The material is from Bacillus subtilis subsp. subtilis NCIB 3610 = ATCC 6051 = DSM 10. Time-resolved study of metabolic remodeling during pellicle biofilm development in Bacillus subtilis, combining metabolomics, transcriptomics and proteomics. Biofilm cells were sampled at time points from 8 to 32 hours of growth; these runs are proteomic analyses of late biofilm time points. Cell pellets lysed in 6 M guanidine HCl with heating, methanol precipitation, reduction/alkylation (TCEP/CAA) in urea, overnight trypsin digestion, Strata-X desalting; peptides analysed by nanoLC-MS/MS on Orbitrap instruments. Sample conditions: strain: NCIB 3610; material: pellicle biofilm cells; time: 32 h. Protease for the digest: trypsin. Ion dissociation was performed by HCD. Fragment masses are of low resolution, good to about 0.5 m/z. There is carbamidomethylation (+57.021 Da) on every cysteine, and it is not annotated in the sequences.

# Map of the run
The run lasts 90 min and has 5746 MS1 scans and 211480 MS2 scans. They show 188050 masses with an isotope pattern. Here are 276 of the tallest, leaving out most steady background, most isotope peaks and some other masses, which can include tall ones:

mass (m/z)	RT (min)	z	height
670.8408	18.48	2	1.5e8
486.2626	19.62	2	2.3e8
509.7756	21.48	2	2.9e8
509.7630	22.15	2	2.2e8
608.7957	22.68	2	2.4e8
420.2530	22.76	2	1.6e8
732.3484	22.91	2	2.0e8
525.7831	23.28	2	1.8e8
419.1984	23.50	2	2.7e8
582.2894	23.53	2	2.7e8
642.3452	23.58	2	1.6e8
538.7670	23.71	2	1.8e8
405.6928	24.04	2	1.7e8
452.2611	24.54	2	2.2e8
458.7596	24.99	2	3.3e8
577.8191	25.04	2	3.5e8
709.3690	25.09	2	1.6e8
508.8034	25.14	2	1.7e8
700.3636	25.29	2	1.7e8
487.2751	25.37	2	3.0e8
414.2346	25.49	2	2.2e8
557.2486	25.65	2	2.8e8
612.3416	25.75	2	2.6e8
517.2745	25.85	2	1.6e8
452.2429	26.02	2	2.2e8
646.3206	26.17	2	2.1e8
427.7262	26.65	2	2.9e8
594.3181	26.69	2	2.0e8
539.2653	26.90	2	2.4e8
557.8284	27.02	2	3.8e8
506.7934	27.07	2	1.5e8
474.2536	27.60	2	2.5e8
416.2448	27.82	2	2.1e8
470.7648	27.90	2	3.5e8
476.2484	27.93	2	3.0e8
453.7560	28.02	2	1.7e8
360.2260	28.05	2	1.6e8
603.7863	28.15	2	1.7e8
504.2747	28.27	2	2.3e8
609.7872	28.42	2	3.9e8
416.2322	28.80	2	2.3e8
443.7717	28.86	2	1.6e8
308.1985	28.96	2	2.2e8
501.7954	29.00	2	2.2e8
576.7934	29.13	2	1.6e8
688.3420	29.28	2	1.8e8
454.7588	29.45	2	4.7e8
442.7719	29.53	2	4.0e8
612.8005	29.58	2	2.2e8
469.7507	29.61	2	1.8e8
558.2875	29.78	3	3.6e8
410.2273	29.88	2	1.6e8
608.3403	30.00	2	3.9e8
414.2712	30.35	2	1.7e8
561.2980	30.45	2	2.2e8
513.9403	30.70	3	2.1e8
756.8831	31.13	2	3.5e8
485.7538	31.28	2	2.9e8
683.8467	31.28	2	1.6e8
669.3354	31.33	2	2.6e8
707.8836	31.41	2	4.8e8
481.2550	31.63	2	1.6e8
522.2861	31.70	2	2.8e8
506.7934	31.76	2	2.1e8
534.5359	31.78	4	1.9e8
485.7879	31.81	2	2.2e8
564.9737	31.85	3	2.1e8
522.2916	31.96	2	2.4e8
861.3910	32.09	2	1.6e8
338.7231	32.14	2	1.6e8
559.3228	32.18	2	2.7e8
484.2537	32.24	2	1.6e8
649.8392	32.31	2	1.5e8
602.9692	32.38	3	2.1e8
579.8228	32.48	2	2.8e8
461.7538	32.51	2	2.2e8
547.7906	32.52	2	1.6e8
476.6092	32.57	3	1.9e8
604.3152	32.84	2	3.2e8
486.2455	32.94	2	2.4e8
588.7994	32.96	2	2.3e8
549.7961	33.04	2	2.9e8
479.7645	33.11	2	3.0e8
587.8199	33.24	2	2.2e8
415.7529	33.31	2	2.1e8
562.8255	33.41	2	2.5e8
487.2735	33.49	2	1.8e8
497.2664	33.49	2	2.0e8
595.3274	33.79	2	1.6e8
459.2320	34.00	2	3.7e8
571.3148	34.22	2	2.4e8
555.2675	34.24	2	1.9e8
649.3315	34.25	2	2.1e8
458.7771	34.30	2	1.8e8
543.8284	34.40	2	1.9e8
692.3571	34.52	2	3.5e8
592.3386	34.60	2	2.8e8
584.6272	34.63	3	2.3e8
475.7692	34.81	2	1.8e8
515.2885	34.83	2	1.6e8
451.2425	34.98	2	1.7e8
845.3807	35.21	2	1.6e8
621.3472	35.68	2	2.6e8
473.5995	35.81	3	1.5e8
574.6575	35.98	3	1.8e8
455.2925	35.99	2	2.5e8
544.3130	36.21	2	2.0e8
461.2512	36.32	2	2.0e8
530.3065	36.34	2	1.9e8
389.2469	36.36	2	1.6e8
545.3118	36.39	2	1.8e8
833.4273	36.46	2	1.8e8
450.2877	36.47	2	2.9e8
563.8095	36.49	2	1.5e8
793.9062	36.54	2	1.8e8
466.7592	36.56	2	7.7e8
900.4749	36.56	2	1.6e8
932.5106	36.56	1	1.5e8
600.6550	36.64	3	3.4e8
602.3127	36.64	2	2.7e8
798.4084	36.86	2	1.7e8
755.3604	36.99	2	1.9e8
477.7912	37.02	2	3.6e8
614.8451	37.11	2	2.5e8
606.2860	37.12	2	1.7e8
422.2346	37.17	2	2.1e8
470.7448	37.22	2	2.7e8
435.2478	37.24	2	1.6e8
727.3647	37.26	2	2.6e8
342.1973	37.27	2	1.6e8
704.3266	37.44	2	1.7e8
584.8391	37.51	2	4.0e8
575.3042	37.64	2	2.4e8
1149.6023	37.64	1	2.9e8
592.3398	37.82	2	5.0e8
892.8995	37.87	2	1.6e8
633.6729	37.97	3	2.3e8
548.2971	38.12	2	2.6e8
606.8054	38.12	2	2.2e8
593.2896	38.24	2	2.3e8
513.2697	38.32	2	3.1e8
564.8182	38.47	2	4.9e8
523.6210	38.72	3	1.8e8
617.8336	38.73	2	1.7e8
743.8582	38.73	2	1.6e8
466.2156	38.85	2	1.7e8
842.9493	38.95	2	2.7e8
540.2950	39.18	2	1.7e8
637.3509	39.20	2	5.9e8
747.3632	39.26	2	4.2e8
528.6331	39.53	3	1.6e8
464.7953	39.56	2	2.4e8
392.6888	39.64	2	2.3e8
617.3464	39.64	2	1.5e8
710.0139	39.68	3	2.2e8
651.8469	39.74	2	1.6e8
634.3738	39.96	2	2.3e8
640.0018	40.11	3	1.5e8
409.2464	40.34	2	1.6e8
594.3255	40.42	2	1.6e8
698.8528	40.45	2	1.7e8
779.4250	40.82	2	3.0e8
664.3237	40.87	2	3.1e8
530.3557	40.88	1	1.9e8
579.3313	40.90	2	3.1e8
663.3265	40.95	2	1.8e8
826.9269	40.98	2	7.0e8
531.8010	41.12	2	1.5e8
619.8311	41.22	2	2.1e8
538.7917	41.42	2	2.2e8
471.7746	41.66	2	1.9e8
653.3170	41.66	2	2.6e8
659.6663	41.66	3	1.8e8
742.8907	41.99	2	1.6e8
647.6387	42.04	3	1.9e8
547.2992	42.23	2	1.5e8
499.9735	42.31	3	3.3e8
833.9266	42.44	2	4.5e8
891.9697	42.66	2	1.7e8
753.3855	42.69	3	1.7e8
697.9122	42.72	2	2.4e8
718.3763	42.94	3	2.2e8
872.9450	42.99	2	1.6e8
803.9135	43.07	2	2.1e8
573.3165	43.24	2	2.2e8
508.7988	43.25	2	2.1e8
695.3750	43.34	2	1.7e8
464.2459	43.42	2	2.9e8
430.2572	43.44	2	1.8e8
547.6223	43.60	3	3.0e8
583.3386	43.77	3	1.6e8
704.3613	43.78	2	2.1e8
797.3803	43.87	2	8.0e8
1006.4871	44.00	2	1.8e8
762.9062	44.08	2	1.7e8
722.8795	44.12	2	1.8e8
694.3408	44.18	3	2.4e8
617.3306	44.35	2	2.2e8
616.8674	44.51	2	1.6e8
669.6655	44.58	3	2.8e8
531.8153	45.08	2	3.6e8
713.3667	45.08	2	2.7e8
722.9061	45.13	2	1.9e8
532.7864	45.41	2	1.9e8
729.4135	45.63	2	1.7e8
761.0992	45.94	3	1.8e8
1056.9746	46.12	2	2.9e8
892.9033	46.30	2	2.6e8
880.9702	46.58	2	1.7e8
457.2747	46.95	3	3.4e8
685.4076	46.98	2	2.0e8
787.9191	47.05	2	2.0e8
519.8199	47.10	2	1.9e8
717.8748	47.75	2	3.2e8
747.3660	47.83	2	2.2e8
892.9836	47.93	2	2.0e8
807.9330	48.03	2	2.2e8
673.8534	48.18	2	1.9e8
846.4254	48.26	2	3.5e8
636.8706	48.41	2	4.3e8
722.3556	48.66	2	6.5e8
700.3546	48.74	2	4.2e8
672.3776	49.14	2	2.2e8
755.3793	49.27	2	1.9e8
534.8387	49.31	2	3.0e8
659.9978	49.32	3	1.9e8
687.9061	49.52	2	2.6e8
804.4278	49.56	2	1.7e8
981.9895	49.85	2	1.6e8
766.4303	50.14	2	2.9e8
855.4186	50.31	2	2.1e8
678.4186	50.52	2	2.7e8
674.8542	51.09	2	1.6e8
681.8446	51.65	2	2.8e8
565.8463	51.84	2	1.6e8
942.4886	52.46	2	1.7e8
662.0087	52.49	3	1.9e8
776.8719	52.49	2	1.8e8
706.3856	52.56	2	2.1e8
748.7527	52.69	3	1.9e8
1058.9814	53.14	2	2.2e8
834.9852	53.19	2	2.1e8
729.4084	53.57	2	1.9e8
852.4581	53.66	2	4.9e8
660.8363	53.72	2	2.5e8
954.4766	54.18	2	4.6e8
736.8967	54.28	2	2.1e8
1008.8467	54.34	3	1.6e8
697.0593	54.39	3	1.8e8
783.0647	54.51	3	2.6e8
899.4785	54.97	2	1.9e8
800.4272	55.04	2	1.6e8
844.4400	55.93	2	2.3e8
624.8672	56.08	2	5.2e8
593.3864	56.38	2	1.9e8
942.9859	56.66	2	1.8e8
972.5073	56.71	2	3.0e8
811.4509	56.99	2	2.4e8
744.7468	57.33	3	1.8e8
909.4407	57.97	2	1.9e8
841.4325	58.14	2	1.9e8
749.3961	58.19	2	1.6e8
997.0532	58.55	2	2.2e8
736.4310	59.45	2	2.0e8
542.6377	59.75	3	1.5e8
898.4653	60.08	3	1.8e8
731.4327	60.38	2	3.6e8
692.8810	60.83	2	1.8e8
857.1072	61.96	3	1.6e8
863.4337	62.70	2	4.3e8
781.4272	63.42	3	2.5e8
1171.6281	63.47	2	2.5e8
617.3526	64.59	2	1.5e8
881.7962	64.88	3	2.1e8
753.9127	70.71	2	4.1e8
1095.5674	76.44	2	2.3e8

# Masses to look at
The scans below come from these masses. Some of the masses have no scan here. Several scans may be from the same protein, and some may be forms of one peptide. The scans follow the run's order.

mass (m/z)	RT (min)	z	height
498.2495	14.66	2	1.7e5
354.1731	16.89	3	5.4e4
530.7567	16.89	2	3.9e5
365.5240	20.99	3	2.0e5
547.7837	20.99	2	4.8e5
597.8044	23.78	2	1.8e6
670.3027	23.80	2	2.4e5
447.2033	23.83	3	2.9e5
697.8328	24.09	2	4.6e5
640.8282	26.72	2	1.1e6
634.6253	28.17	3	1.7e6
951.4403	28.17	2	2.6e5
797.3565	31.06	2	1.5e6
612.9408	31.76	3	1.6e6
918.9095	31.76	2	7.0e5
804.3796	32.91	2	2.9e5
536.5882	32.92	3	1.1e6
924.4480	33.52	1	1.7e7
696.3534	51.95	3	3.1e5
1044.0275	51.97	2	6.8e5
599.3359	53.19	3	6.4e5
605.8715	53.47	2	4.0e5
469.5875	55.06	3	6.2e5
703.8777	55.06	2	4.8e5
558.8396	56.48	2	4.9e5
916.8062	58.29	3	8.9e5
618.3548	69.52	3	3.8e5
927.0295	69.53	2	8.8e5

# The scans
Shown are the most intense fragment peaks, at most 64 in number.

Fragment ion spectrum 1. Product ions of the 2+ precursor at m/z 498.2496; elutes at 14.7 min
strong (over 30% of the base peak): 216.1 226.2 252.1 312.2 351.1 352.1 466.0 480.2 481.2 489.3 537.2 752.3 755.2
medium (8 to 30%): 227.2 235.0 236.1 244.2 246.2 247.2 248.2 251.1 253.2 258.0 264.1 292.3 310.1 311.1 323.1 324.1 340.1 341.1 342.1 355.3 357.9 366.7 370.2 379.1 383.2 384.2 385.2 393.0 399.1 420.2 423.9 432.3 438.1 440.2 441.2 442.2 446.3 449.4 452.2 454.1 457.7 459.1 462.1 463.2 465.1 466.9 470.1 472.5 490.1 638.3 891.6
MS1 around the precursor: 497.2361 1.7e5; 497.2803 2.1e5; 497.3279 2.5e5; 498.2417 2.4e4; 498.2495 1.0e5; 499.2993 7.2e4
Peptide matches:
1. NENTPGHKV, probability 0.99
From: Putative transport protein YubA (yubA, O32086)
Ions assigned: {"a2": 216.1, "b2": 244.2, "y2": 246.2, "b3-H2O": 340.1, "b3": 357.9, "y3": 383.2, "y4": 440.2, "b4-H2O or y8(2+)": 441.2, "b4": 459.1, "p-H2O(2+)": 489.3, "y5": 537.2, "y6": 638.3, "y7": 752.3}

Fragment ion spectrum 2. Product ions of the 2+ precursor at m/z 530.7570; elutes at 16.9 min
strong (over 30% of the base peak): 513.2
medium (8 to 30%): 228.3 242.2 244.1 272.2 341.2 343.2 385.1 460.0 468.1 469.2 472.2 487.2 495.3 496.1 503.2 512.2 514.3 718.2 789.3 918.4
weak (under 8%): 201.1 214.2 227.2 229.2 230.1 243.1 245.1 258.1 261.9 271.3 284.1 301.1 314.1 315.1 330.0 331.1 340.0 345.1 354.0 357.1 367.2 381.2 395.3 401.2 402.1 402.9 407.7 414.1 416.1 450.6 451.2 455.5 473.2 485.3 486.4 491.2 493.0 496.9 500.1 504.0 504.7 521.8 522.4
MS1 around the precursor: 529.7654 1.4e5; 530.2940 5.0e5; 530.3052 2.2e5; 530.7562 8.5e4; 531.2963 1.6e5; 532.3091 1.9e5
Peptide matches:
1. AAEAAEHSFK, probability 0.99
From: Tyrosine--tRNA ligase 2 (tyrS2, P25151)
Ions assigned: {"a3": 244.1, "b3": 272.2, "b4": 343.2, "y3": 381.2, "b5": 414.1, "y8(2+)": 460.0, "y9(2+)": 495.3, "y6": 718.2, "y7": 789.3, "y8": 918.4}

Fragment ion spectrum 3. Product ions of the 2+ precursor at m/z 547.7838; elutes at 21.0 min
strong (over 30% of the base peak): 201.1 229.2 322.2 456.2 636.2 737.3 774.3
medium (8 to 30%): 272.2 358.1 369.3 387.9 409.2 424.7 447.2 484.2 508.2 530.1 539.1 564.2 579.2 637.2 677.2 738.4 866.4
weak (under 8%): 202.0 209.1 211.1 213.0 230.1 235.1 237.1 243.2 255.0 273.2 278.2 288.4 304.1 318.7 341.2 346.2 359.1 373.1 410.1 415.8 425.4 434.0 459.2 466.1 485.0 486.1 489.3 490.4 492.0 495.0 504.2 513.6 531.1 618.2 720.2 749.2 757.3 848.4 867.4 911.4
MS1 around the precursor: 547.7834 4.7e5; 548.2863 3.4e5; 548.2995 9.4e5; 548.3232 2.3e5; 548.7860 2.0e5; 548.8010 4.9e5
Peptide matches:
1. DLETGAVHPR, probability 0.99
From: Tyrosine--tRNA ligase 2 (tyrS2, P25151)
Ions assigned: {"a2": 201.1, "b2-H2O": 211.1, "b2": 229.2, "y2": 272.2, "b3": 358.1, "y7(2+)": 369.3, "y3": 409.2, "y3 iso1": 410.1, "y8-H2O(2+)": 424.7, "b4": 459.2, "y4": 508.2, "y5": 579.2, "y6": 636.2, "y6 iso1": 637.2, "y7": 737.3, "y7 iso1": 738.4, "y8-H2O": 848.4, "y8": 866.4, "y8 iso1": 867.4}

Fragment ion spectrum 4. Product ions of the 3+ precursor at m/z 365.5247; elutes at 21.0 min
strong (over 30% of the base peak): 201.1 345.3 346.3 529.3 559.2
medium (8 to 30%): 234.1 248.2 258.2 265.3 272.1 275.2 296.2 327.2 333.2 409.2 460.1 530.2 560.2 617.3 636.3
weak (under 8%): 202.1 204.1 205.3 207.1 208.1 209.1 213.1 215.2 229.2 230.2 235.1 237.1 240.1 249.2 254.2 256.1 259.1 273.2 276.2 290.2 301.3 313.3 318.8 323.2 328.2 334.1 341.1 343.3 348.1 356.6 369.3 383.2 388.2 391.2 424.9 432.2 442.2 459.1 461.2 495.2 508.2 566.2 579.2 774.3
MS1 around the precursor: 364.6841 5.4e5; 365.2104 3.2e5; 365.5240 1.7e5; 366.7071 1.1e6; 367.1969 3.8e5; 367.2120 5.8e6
The same neutral mass as scan 3, at another charge and at about the same time. Recurring here: that scan's b2, b4, y2, y3, y4, y5 and y6.
Peptide matches:
1. DLETGAVHPR, probability 0.90
From: Tyrosine--tRNA ligase 2 (tyrS2, P25151)
Ions assigned: {"a2": 201.1, "b2": 229.2, "y2": 272.1, "y9(3+)": 327.2, "y3": 409.2, "b4": 459.1, "y4": 508.2, "y5": 579.2, "y6": 636.3}

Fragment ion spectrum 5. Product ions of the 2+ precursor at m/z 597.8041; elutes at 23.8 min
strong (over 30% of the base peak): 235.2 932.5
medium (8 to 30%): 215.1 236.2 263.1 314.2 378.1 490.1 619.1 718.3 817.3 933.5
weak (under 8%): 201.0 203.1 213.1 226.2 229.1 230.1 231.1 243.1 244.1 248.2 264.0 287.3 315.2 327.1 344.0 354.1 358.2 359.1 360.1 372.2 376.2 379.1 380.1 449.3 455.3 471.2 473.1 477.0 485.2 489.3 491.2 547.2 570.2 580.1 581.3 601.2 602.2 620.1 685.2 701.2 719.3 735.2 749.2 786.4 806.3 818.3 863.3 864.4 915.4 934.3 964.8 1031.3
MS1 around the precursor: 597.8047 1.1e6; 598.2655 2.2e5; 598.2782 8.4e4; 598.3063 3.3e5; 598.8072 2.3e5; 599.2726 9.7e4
Peptide matches:
1. YVDVVENQTK, probability 0.99
From: Putative transport protein YubA (yubA, O32086)
Ions assigned: {"y2-NH3": 231.1, "a2": 235.2, "y2": 248.2, "b2": 263.1, "y3-H2O": 358.2, "y3-NH3": 359.1, "y3": 376.2, "b3": 378.1, "b3 iso1": 379.1, "a4": 449.3, "y4-NH3": 473.1, "y4": 490.1, "y4 iso1": 491.2, "y5-H2O": 601.2, "y5-NH3": 602.2, "y5": 619.1, "y5 iso1": 620.1, "y6": 718.3, "y6 iso1": 719.3, "y7": 817.3, "y7 iso1": 818.3, "y8-NH3": 915.4, "y8": 932.5, "y8 iso1": 933.5}

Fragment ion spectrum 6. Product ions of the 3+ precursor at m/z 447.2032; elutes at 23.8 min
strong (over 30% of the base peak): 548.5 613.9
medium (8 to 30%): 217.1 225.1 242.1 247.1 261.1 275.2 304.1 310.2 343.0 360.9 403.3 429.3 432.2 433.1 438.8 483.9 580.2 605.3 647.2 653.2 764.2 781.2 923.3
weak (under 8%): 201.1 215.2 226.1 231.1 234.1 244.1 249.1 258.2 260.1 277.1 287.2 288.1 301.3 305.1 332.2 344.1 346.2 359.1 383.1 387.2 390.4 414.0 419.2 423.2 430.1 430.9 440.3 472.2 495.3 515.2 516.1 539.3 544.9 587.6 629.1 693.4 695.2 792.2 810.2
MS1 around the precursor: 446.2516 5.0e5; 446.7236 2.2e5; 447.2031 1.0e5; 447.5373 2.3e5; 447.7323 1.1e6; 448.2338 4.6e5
Peptide matches:
1. LMERDDFEER, probability 0.99
From: Tyrosine--tRNA ligase 2 (tyrS2, P25151)
Ions assigned: {"a2 or y3(2+)": 217.1, "y2": 304.1, "a3": 346.2, "y3": 433.1, "y7(2+)": 483.9, "y8(2+)": 548.5, "y4": 580.2, "y9(2+)": 613.9, "y5": 695.2, "y6": 810.2}

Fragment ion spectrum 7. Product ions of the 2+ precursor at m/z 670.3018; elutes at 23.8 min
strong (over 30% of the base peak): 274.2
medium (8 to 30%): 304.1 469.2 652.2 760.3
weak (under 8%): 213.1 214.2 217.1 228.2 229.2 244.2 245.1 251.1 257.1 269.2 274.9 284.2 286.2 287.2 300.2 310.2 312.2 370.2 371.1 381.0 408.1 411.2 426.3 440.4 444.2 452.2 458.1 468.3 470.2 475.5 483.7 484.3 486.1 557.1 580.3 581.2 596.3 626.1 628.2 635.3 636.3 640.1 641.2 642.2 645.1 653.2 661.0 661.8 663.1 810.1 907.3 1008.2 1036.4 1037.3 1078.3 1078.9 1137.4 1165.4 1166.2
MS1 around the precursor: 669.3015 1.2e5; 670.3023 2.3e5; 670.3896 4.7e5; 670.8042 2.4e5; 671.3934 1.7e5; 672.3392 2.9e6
Peptide matches:
1. LMERDDFEER, probability 0.99
From: Tyrosine--tRNA ligase 2 (tyrS2, P25151)
Ions assigned: {"a2": 217.1, "b2": 245.1, "y2-H2O": 286.2, "y2": 304.1, "y4": 580.3, "y4 iso1": 581.2, "b5-NH3": 628.2, "b6": 760.3, "b7": 907.3, "b8": 1036.4, "b8 iso1": 1037.3, "b9": 1165.4}

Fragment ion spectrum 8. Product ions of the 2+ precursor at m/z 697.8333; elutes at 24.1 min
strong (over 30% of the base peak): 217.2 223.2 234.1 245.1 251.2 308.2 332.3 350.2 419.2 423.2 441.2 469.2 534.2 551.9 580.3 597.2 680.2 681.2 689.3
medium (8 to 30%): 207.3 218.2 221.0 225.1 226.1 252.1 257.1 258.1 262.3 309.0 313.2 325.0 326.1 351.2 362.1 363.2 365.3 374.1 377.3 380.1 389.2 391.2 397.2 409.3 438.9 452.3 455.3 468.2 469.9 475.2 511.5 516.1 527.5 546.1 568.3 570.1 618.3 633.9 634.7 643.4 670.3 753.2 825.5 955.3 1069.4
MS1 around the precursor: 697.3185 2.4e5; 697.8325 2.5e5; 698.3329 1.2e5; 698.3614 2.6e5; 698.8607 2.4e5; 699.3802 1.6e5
Peptide matches:
1. [Gln->pyro-Glu]-QLTDEEVQHNAK, probability 0.99
From: Tyrosine--tRNA ligase 2 (tyrS2, P25151)
Ions assigned: {"b2": 225.1, "b3-H2O": 308.2, "b3": 326.1, "y3": 332.3, "b4-H2O": 423.2, "b4": 441.2, "y4": 469.2, "b5": 570.1, "y5": 597.2, "y7": 825.5, "y9": 1069.4}

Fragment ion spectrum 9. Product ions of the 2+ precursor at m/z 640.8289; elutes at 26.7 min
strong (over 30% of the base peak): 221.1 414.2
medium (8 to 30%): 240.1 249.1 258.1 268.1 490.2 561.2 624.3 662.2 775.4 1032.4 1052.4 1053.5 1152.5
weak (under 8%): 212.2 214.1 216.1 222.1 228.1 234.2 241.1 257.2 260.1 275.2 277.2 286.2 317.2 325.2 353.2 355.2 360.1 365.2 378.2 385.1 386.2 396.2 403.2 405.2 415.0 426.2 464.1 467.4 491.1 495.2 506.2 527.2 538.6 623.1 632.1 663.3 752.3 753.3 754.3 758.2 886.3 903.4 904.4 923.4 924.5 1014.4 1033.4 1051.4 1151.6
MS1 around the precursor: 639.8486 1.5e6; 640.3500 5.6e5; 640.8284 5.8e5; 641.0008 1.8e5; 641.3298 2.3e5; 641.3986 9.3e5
Peptide matches:
1. TFEQLTASQQK, probability 0.99
From: Tyrosine--tRNA ligase 2 (tyrS2, P25151)
Ions assigned: {"a2": 221.1, "b2": 249.1, "y2-H2O": 257.2, "y2-NH3": 258.1, "y2": 275.2, "b3-H2O": 360.1, "b3": 378.2, "y3-H2O": 385.1, "y3-NH3": 386.2, "y3": 403.2, "y4": 490.2, "y4 iso1": 491.1, "b4": 506.2, "y5": 561.2, "y6": 662.2, "y6 iso1": 663.3, "y7": 775.4, "y8": 903.4, "y9-H2O": 1014.4, "y9": 1032.4, "y9 iso1": 1033.4}

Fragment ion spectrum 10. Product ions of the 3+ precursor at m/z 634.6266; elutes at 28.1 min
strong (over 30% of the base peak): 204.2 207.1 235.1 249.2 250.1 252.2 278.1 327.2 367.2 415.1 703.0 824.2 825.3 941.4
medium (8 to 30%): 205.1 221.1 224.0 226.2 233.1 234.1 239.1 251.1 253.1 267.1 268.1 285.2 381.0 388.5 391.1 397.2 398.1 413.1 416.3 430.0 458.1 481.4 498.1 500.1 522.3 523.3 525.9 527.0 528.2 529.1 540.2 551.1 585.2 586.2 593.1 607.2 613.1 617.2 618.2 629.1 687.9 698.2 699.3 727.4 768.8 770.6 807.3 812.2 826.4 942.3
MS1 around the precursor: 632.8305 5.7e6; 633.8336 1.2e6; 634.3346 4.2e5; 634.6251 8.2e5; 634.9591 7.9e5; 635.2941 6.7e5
Peptide matches:
1. HNYIGINEHPNDMYGK, probability 0.99
From: Tyrosine--tRNA ligase 2 (tyrS2, P25151)
Ions assigned: {"y2": 204.2, "a2": 224.0, "b2-NH3": 235.1, "b2": 252.2, "y3": 367.2, "b3-H2O": 397.2, "b3": 415.1, "b3 iso1": 416.3, "y8(2+)": 481.4, "y4": 498.1, "b4": 528.2, "b9(2+)": 540.2, "b5": 585.2, "y12(2+)": 687.9, "b12(2+)": 703.0, "y6": 727.4, "y7-NH3": 807.3, "y7": 824.2, "y7 iso1": 825.3, "b8": 941.4, "b8 iso1": 942.3}

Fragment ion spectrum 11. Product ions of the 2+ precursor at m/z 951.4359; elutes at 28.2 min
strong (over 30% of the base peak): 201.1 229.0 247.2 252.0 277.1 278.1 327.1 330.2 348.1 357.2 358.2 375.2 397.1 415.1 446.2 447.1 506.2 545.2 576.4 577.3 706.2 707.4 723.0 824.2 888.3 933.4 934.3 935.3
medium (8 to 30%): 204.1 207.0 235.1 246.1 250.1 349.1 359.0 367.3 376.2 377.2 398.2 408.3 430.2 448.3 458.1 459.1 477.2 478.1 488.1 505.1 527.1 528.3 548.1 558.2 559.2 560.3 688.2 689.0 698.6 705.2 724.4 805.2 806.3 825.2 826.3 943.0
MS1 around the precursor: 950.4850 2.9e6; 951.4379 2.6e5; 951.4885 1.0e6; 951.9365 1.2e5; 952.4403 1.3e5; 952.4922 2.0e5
Same neutral mass as scan 10, in a different charge state and at about the same time. The peaks in common include that scan's b2, b3, b4, y2, y3 and y7.
Peptide matches:
1. HNYIGINEHPNDMYGK, probability 0.90
From: Tyrosine--tRNA ligase 2 (tyrS2, P25151)
Ions assigned: {"y2": 204.1, "b2-NH3": 235.1, "b2": 252.0, "y3": 367.3, "b3-H2O": 397.1, "b3": 415.1, "b4": 528.3, "y7-H2O": 806.3, "y7": 824.2, "y7 iso1": 825.2}

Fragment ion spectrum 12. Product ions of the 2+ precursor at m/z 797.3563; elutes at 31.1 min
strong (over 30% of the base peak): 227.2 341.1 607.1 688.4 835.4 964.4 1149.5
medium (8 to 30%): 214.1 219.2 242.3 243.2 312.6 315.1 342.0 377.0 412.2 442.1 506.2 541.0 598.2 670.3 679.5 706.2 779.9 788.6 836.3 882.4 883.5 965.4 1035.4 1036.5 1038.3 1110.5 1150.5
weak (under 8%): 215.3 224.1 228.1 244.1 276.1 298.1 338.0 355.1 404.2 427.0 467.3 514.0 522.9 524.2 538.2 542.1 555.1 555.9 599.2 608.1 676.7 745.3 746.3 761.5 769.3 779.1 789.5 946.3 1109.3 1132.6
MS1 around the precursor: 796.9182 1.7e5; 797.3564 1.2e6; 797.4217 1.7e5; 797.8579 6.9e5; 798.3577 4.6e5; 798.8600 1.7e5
Peptide matches:
1. AFPENAEEVTESDR, probability 0.99
From: Uncharacterized protein YwjG (ywjG, P06629)
Ions assigned: {"b2": 219.2, "b3-H2O": 298.1, "y3": 377.0, "b4-H2O": 427.0, "y4": 506.2, "b5-H2O": 541.0, "y5": 607.1, "y5 iso1": 608.1, "y12-H2O(2+)": 679.5, "y12(2+)": 688.4, "y6": 706.2, "p-H2O(2+)": 788.6, "y7": 835.4, "y7 iso1": 836.3, "y8-H2O": 946.3, "y8": 964.4, "y8 iso1": 965.4, "y9": 1035.4, "y9 iso1": 1036.5, "y10": 1149.5, "y10 iso1": 1150.5}

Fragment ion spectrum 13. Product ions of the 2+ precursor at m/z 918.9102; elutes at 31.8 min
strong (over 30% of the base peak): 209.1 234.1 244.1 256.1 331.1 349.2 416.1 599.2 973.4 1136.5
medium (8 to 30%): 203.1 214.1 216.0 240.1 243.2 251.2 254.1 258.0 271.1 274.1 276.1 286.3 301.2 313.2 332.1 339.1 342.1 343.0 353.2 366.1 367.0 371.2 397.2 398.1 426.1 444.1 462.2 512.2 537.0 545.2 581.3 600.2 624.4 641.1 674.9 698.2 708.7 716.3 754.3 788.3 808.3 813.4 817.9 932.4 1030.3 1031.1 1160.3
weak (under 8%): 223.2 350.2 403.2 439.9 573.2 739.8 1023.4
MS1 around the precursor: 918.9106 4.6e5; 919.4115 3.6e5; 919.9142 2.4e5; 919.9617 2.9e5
Peptide matches:
1. DSAGIEQYCDVHIDSK, probability 0.99
From: Uncharacterized protein YwjG (ywjG, P06629)
Ions assigned: {"b2": 203.1, "y2": 234.1, "b3-H2O": 256.1, "b3": 274.1, "b4": 331.1, "y3": 349.2, "y3 iso1": 350.2, "a5": 416.1, "b5-H2O": 426.1, "y4": 462.2, "a6": 545.2, "b6": 573.2, "y5-H2O": 581.3, "y5": 599.2, "y5 iso1": 600.2, "y7": 813.4, "y14(2+)": 817.9, "y8": 973.4, "y9": 1136.5}

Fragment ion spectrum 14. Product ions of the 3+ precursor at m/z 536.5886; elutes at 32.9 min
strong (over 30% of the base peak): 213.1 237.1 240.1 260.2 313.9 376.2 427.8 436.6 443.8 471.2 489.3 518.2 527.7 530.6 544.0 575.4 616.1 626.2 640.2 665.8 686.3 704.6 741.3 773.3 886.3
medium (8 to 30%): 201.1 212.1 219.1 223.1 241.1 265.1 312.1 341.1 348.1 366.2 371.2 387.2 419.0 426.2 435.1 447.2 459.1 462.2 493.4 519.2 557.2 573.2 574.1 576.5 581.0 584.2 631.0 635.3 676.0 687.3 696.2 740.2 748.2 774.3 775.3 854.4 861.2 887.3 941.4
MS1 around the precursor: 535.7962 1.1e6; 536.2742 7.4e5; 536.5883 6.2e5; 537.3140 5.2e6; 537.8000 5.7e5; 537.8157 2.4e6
Peptide matches:
1. EQTYTVLSEMNHR, probability 0.99
From: Putative transport protein YubA (yubA, O32086)
Ions assigned: {"y2": 312.1, "b3-H2O": 341.1, "y6(2+)": 387.2, "y3": 426.2, "y7(2+)": 443.8, "b8(2+)": 462.2, "y8(2+)": 493.4, "p-H2O(3+)": 530.6, "y9(2+)": 544.0, "y4": 557.2, "y11(2+)": 676.0, "y5": 686.3, "y12(2+)": 740.2, "y6": 773.3, "y6 iso1": 774.3, "y7": 886.3, "y7 iso1": 887.3}

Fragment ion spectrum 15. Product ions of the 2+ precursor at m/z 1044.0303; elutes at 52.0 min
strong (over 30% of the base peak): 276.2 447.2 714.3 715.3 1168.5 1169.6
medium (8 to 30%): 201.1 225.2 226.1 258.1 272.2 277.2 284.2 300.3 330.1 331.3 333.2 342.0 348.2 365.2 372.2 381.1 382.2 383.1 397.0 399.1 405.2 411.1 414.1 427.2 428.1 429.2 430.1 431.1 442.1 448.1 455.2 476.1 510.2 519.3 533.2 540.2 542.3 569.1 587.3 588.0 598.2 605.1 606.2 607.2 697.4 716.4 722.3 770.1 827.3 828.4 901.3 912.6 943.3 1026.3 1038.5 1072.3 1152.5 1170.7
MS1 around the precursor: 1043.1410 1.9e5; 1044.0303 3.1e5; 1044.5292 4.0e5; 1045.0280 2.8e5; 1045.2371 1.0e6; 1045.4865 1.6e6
Peptide matches:
1. TVFQENSLPEDIPAVNWK, probability 0.99
From: Tyrosine--tRNA ligase 2 (tyrS2, P25151)
Ions assigned: {"b2": 201.1, "b3-H2O": 330.1, "y2": 333.2, "b3": 348.2, "y3-H2O": 429.2, "y3": 447.2, "y3 iso1": 448.1, "b4": 476.1, "b5-H2O": 587.3, "b5": 605.1, "y6-NH3": 697.4, "y6": 714.3, "b8-H2O": 901.3, "y10": 1168.5}

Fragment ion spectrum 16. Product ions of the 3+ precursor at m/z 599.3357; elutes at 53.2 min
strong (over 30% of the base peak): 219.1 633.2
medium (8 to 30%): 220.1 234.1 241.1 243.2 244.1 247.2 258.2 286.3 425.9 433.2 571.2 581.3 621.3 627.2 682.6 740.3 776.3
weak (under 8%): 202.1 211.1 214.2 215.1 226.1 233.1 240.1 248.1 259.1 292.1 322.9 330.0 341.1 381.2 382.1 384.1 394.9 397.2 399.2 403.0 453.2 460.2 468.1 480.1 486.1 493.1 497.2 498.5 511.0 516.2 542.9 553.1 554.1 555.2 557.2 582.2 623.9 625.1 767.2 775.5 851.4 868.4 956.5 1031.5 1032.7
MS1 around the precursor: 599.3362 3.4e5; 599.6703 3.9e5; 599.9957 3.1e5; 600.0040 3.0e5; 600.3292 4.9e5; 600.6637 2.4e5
Peptide matches:
1. FVWVPYVRPGFTLSK, probability 0.90
From: Uncharacterized oxidoreductase YuxG (yuxG, P40747)
Ions assigned: {"a2": 219.1, "y2": 234.1, "b2": 247.2, "b3": 433.2, "y11(2+)": 633.2, "y12(2+)": 682.6, "y13(2+)": 775.5}

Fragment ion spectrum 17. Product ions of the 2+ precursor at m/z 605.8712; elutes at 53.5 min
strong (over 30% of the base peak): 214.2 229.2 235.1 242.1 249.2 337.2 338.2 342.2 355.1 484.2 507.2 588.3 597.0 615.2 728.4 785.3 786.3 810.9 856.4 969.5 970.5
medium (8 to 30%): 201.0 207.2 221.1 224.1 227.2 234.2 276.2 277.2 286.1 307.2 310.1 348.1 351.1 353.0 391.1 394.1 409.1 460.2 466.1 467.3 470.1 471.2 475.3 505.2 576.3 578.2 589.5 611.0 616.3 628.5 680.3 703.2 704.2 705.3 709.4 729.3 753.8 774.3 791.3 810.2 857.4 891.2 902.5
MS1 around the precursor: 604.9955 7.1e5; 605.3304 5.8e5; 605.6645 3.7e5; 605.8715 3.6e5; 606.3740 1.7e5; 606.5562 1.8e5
Peptide matches:
1. QILAGIMPVIR, probability 0.99
From: Uncharacterized oxidoreductase YuxG (yuxG, P40747)
Ions assigned: {"a2": 214.2, "b2-H2O": 224.1, "b2": 242.1, "b3-H2O": 337.2, "b3-NH3": 338.2, "b3": 355.1, "b4-NH3": 409.1, "b5-NH3 or y4-H2O": 466.1, "y4": 484.2, "p-H2O(2+)": 597.0, "y5": 615.2, "y5 iso1": 616.3, "b7-H2O": 709.4, "y6": 728.4, "y6 iso1": 729.3, "y7": 785.3, "y7 iso1": 786.3, "y8": 856.4, "y8 iso1": 857.4, "y9": 969.5, "y9 iso1": 970.5}

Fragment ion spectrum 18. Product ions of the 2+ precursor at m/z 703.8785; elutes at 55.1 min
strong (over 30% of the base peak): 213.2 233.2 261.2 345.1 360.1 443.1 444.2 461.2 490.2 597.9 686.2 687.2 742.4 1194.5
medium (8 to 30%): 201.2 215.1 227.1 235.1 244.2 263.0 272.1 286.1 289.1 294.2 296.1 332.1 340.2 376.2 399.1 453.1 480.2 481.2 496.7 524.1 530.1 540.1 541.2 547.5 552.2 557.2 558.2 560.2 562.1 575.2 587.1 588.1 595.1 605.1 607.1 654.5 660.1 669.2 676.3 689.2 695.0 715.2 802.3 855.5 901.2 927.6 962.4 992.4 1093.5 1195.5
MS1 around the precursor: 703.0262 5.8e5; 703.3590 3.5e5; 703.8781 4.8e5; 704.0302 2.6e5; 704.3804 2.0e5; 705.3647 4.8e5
Peptide matches:
1. VITTHLFDWFK, probability 0.99
From: Putative transport protein YubA (yubA, O32086)
Ions assigned: {"b2": 213.2, "y2": 294.2, "y3": 480.2, "y8(2+)": 547.5, "y4": 595.1, "y9(2+)": 597.9, "y10(2+)": 654.5, "p-H2O(2+)": 695.0, "y5": 742.4, "y6": 855.5, "b8": 927.6, "y7": 992.4, "y8": 1093.5, "y9": 1194.5, "y9 iso1": 1195.5}

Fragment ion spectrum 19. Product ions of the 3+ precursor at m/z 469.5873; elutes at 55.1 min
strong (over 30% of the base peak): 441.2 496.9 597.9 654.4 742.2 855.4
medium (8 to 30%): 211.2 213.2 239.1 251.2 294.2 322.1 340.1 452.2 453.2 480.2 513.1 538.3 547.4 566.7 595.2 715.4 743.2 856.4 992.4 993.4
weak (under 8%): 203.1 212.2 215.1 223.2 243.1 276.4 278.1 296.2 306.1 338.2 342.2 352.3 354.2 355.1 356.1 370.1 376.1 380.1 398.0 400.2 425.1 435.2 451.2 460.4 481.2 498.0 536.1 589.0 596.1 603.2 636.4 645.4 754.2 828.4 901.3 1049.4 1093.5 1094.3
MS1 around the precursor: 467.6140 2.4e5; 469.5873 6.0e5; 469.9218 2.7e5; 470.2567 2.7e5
Same neutral mass as scan 18, in a different charge state and at about the same time. Shared peaks include scan 18's y4, y5, y6, y7, y8, y8(2+), y9(2+) and y10(2+).
Peptide matches:
1. VITTHLFDWFK, probability 0.99
From: Putative transport protein YubA (yubA, O32086)
Ions assigned: {"b2": 213.2, "y2": 294.2, "b3-H2O": 296.2, "y3": 480.2, "y3 iso1": 481.2, "y7(2+)": 496.9, "y8-H2O(2+)": 538.3, "y8(2+)": 547.4, "y4": 595.2, "y4 iso1": 596.1, "y9(2+)": 597.9, "y10(2+)": 654.4, "y5": 742.2, "y5 iso1": 743.2, "y6": 855.4, "y6 iso1": 856.4, "y7": 992.4, "y7 iso1": 993.4, "y8": 1093.5}

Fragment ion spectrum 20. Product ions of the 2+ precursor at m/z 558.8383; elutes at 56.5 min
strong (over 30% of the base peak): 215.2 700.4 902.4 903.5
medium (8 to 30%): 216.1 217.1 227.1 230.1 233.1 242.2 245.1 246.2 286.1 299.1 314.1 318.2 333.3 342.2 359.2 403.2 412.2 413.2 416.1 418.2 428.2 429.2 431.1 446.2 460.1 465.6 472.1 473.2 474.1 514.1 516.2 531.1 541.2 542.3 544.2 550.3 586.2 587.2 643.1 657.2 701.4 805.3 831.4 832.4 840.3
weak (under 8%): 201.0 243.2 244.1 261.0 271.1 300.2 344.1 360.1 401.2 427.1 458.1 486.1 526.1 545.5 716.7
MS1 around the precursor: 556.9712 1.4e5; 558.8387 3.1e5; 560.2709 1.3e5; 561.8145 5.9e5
Peptide matches:
1. TIAMIDLLVK, probability 0.99
From: Tyrosine--tRNA ligase 2 (tyrS2, P25151)
Ions assigned: {"b2": 215.2, "y2": 246.2, "b3": 286.1, "y3-NH3": 342.2, "y3": 359.2, "y7(2+)": 416.1, "y5": 587.2, "y6": 700.4, "y6 iso1": 701.4, "y7": 831.4, "y7 iso1": 832.4, "y8": 902.4, "y8 iso1": 903.5}

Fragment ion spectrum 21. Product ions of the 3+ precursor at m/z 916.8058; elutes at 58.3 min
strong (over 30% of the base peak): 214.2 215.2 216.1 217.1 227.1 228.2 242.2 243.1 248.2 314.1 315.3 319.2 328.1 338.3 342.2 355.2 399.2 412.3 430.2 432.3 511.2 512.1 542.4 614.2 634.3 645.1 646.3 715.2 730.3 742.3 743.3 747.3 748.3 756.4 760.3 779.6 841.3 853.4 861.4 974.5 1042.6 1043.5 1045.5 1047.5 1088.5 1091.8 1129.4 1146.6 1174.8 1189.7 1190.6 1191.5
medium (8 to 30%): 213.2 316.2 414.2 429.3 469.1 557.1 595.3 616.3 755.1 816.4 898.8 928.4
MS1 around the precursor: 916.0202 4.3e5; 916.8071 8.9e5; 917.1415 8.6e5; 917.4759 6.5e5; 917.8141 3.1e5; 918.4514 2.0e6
Peptide matches:
1. QLIGSNFVNQAQQTMNINISDLATK, probability 0.99
From: Putative transport protein YubA (yubA, O32086)
Ions assigned: {"b2": 242.2, "y2": 248.2, "y3": 319.2, "b3": 355.2, "b4": 412.3, "y4-H2O": 414.2, "y4": 432.3, "b6-H2O": 595.3, "y6-H2O": 616.3, "y6": 634.3, "y7": 747.3, "b7": 760.3, "y8": 861.4, "y9": 974.5, "y10": 1088.5}

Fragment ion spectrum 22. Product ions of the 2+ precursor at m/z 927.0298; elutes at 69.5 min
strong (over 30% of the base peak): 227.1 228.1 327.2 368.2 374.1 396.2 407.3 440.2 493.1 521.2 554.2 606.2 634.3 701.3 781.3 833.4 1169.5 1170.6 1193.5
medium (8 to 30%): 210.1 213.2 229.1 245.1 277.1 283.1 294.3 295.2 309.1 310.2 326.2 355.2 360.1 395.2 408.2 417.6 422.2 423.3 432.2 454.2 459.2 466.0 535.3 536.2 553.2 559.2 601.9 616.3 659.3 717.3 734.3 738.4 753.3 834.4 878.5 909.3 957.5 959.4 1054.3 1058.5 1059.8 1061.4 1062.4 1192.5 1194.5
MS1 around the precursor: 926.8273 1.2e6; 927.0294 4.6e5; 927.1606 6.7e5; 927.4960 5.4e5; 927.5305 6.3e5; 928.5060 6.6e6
Peptide matches:
1. QVVILMPLLEGLDGVEK, probability 0.99
From: Tyrosine--tRNA ligase 2 (tyrS2, P25151)
Ions assigned: {"b2-H2O": 210.1, "b2": 228.1, "b3-H2O": 309.1, "b3": 327.2, "b4-H2O": 422.2, "b4-NH3": 423.3, "y4": 432.2, "b4": 440.2, "b5-H2O": 535.3, "b5-NH3": 536.2, "b5": 553.2, "y7": 717.3, "a7": 753.3, "b7": 781.3, "y9": 959.4, "y11": 1169.5, "y11 iso1": 1170.6, "b11": 1193.5, "b11 iso1": 1194.5}

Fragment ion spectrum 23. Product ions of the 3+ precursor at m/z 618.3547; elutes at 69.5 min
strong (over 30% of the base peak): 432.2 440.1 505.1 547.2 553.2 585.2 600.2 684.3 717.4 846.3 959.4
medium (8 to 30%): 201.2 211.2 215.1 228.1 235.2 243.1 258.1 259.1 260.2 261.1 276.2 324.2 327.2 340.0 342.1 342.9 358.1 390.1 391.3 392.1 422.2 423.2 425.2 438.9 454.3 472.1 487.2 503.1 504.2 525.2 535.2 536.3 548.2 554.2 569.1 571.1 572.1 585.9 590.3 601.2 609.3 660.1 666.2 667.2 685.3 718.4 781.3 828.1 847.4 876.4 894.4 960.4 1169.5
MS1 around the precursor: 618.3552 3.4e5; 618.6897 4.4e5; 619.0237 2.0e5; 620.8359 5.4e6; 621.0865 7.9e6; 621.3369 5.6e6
The same neutral mass as scan 22, at another charge and at about the same time. Shared peaks include scan 22's b3, b4, b5, b7, y4, y7, y9 and y11.
Peptide matches:
1. QVVILMPLLEGLDGVEK, probability 0.99
From: Tyrosine--tRNA ligase 2 (tyrS2, P25151)
Ions assigned: {"b2": 228.1, "b3": 327.2, "y3-NH3": 358.1, "y4": 432.2, "b8-H2O(2+)": 438.9, "b4": 440.1, "b9(2+)": 504.2, "y5": 547.2, "y5 iso1": 548.2, "b5": 553.2, "b10(2+)": 569.1, "y11(2+)": 585.2, "b6": 684.3, "b6 iso1": 685.3, "y7": 717.4, "y7 iso1": 718.4, "b7": 781.3, "y8": 846.3, "y8 iso1": 847.4, "b8": 894.4, "y9": 959.4, "y9 iso1": 960.4, "y11": 1169.5}

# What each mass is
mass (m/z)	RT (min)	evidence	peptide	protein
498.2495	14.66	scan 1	NENTPGHKV	yubA
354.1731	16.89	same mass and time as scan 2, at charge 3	AAEAAEHSFK	tyrS2
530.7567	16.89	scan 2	AAEAAEHSFK	tyrS2
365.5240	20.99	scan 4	DLETGAVHPR	tyrS2
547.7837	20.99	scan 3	DLETGAVHPR	tyrS2
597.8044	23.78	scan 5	YVDVVENQTK	yubA
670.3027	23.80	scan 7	LMERDDFEER	tyrS2
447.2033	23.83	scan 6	LMERDDFEER	tyrS2
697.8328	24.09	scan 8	[Gln->pyro-Glu]-QLTDEEVQHNAK	tyrS2
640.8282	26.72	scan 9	TFEQLTASQQK	tyrS2
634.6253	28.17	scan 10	HNYIGINEHPNDMYGK	tyrS2
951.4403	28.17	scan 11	HNYIGINEHPNDMYGK	tyrS2
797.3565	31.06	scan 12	AFPENAEEVTESDR	ywjG
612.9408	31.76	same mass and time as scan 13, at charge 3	DSAGIEQYCDVHIDSK	ywjG
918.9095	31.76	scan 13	DSAGIEQYCDVHIDSK	ywjG
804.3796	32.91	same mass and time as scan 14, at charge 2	EQTYTVLSEMNHR	yubA
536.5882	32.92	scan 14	EQTYTVLSEMNHR	yubA
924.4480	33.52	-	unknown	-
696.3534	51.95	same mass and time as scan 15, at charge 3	TVFQENSLPEDIPAVNWK	tyrS2
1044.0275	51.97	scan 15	TVFQENSLPEDIPAVNWK	tyrS2
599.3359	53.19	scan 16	FVWVPYVRPGFTLSK	yuxG
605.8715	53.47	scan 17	QILAGIMPVIR	yuxG
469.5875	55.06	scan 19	VITTHLFDWFK	yubA
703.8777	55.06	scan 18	VITTHLFDWFK	yubA
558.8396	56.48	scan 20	TIAMIDLLVK	tyrS2
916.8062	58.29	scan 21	QLIGSNFVNQAQQTMNINISDLATK	yubA
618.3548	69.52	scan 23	QVVILMPLLEGLDGVEK	tyrS2
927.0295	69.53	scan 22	QVVILMPLLEGLDGVEK	tyrS2

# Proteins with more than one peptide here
- Scans 1, 5, 14, 18, 19 and 21: 5 peptides of Putative transport protein YubA (yubA, O32086). These scans cover residues 122-156, 217-229, 359-369 and 380-388 of its 388 residues.
- Scans 2, 3, 4, 6, 7, 8, 9, 10, 11, 15, 20, 22 and 23: 9 peptides of Tyrosine--tRNA ligase 2 (tyrS2, P25151). These scans cover residues 4-14, 107-118, 162-171, 226-242, 248-263, 293-302, 321-348 and 352-361 of its 413 residues.
- Scans 12 and 13: 2 peptides of Uncharacterized protein YwjG (ywjG, P06629). These scans cover residues 68-81 and 117-132 of its 173 residues.
- Scans 16 and 17: 2 peptides of Uncharacterized oxidoreductase YuxG (yuxG, P40747). These scans cover residues 158-172 and 244-254 of its 689 residues.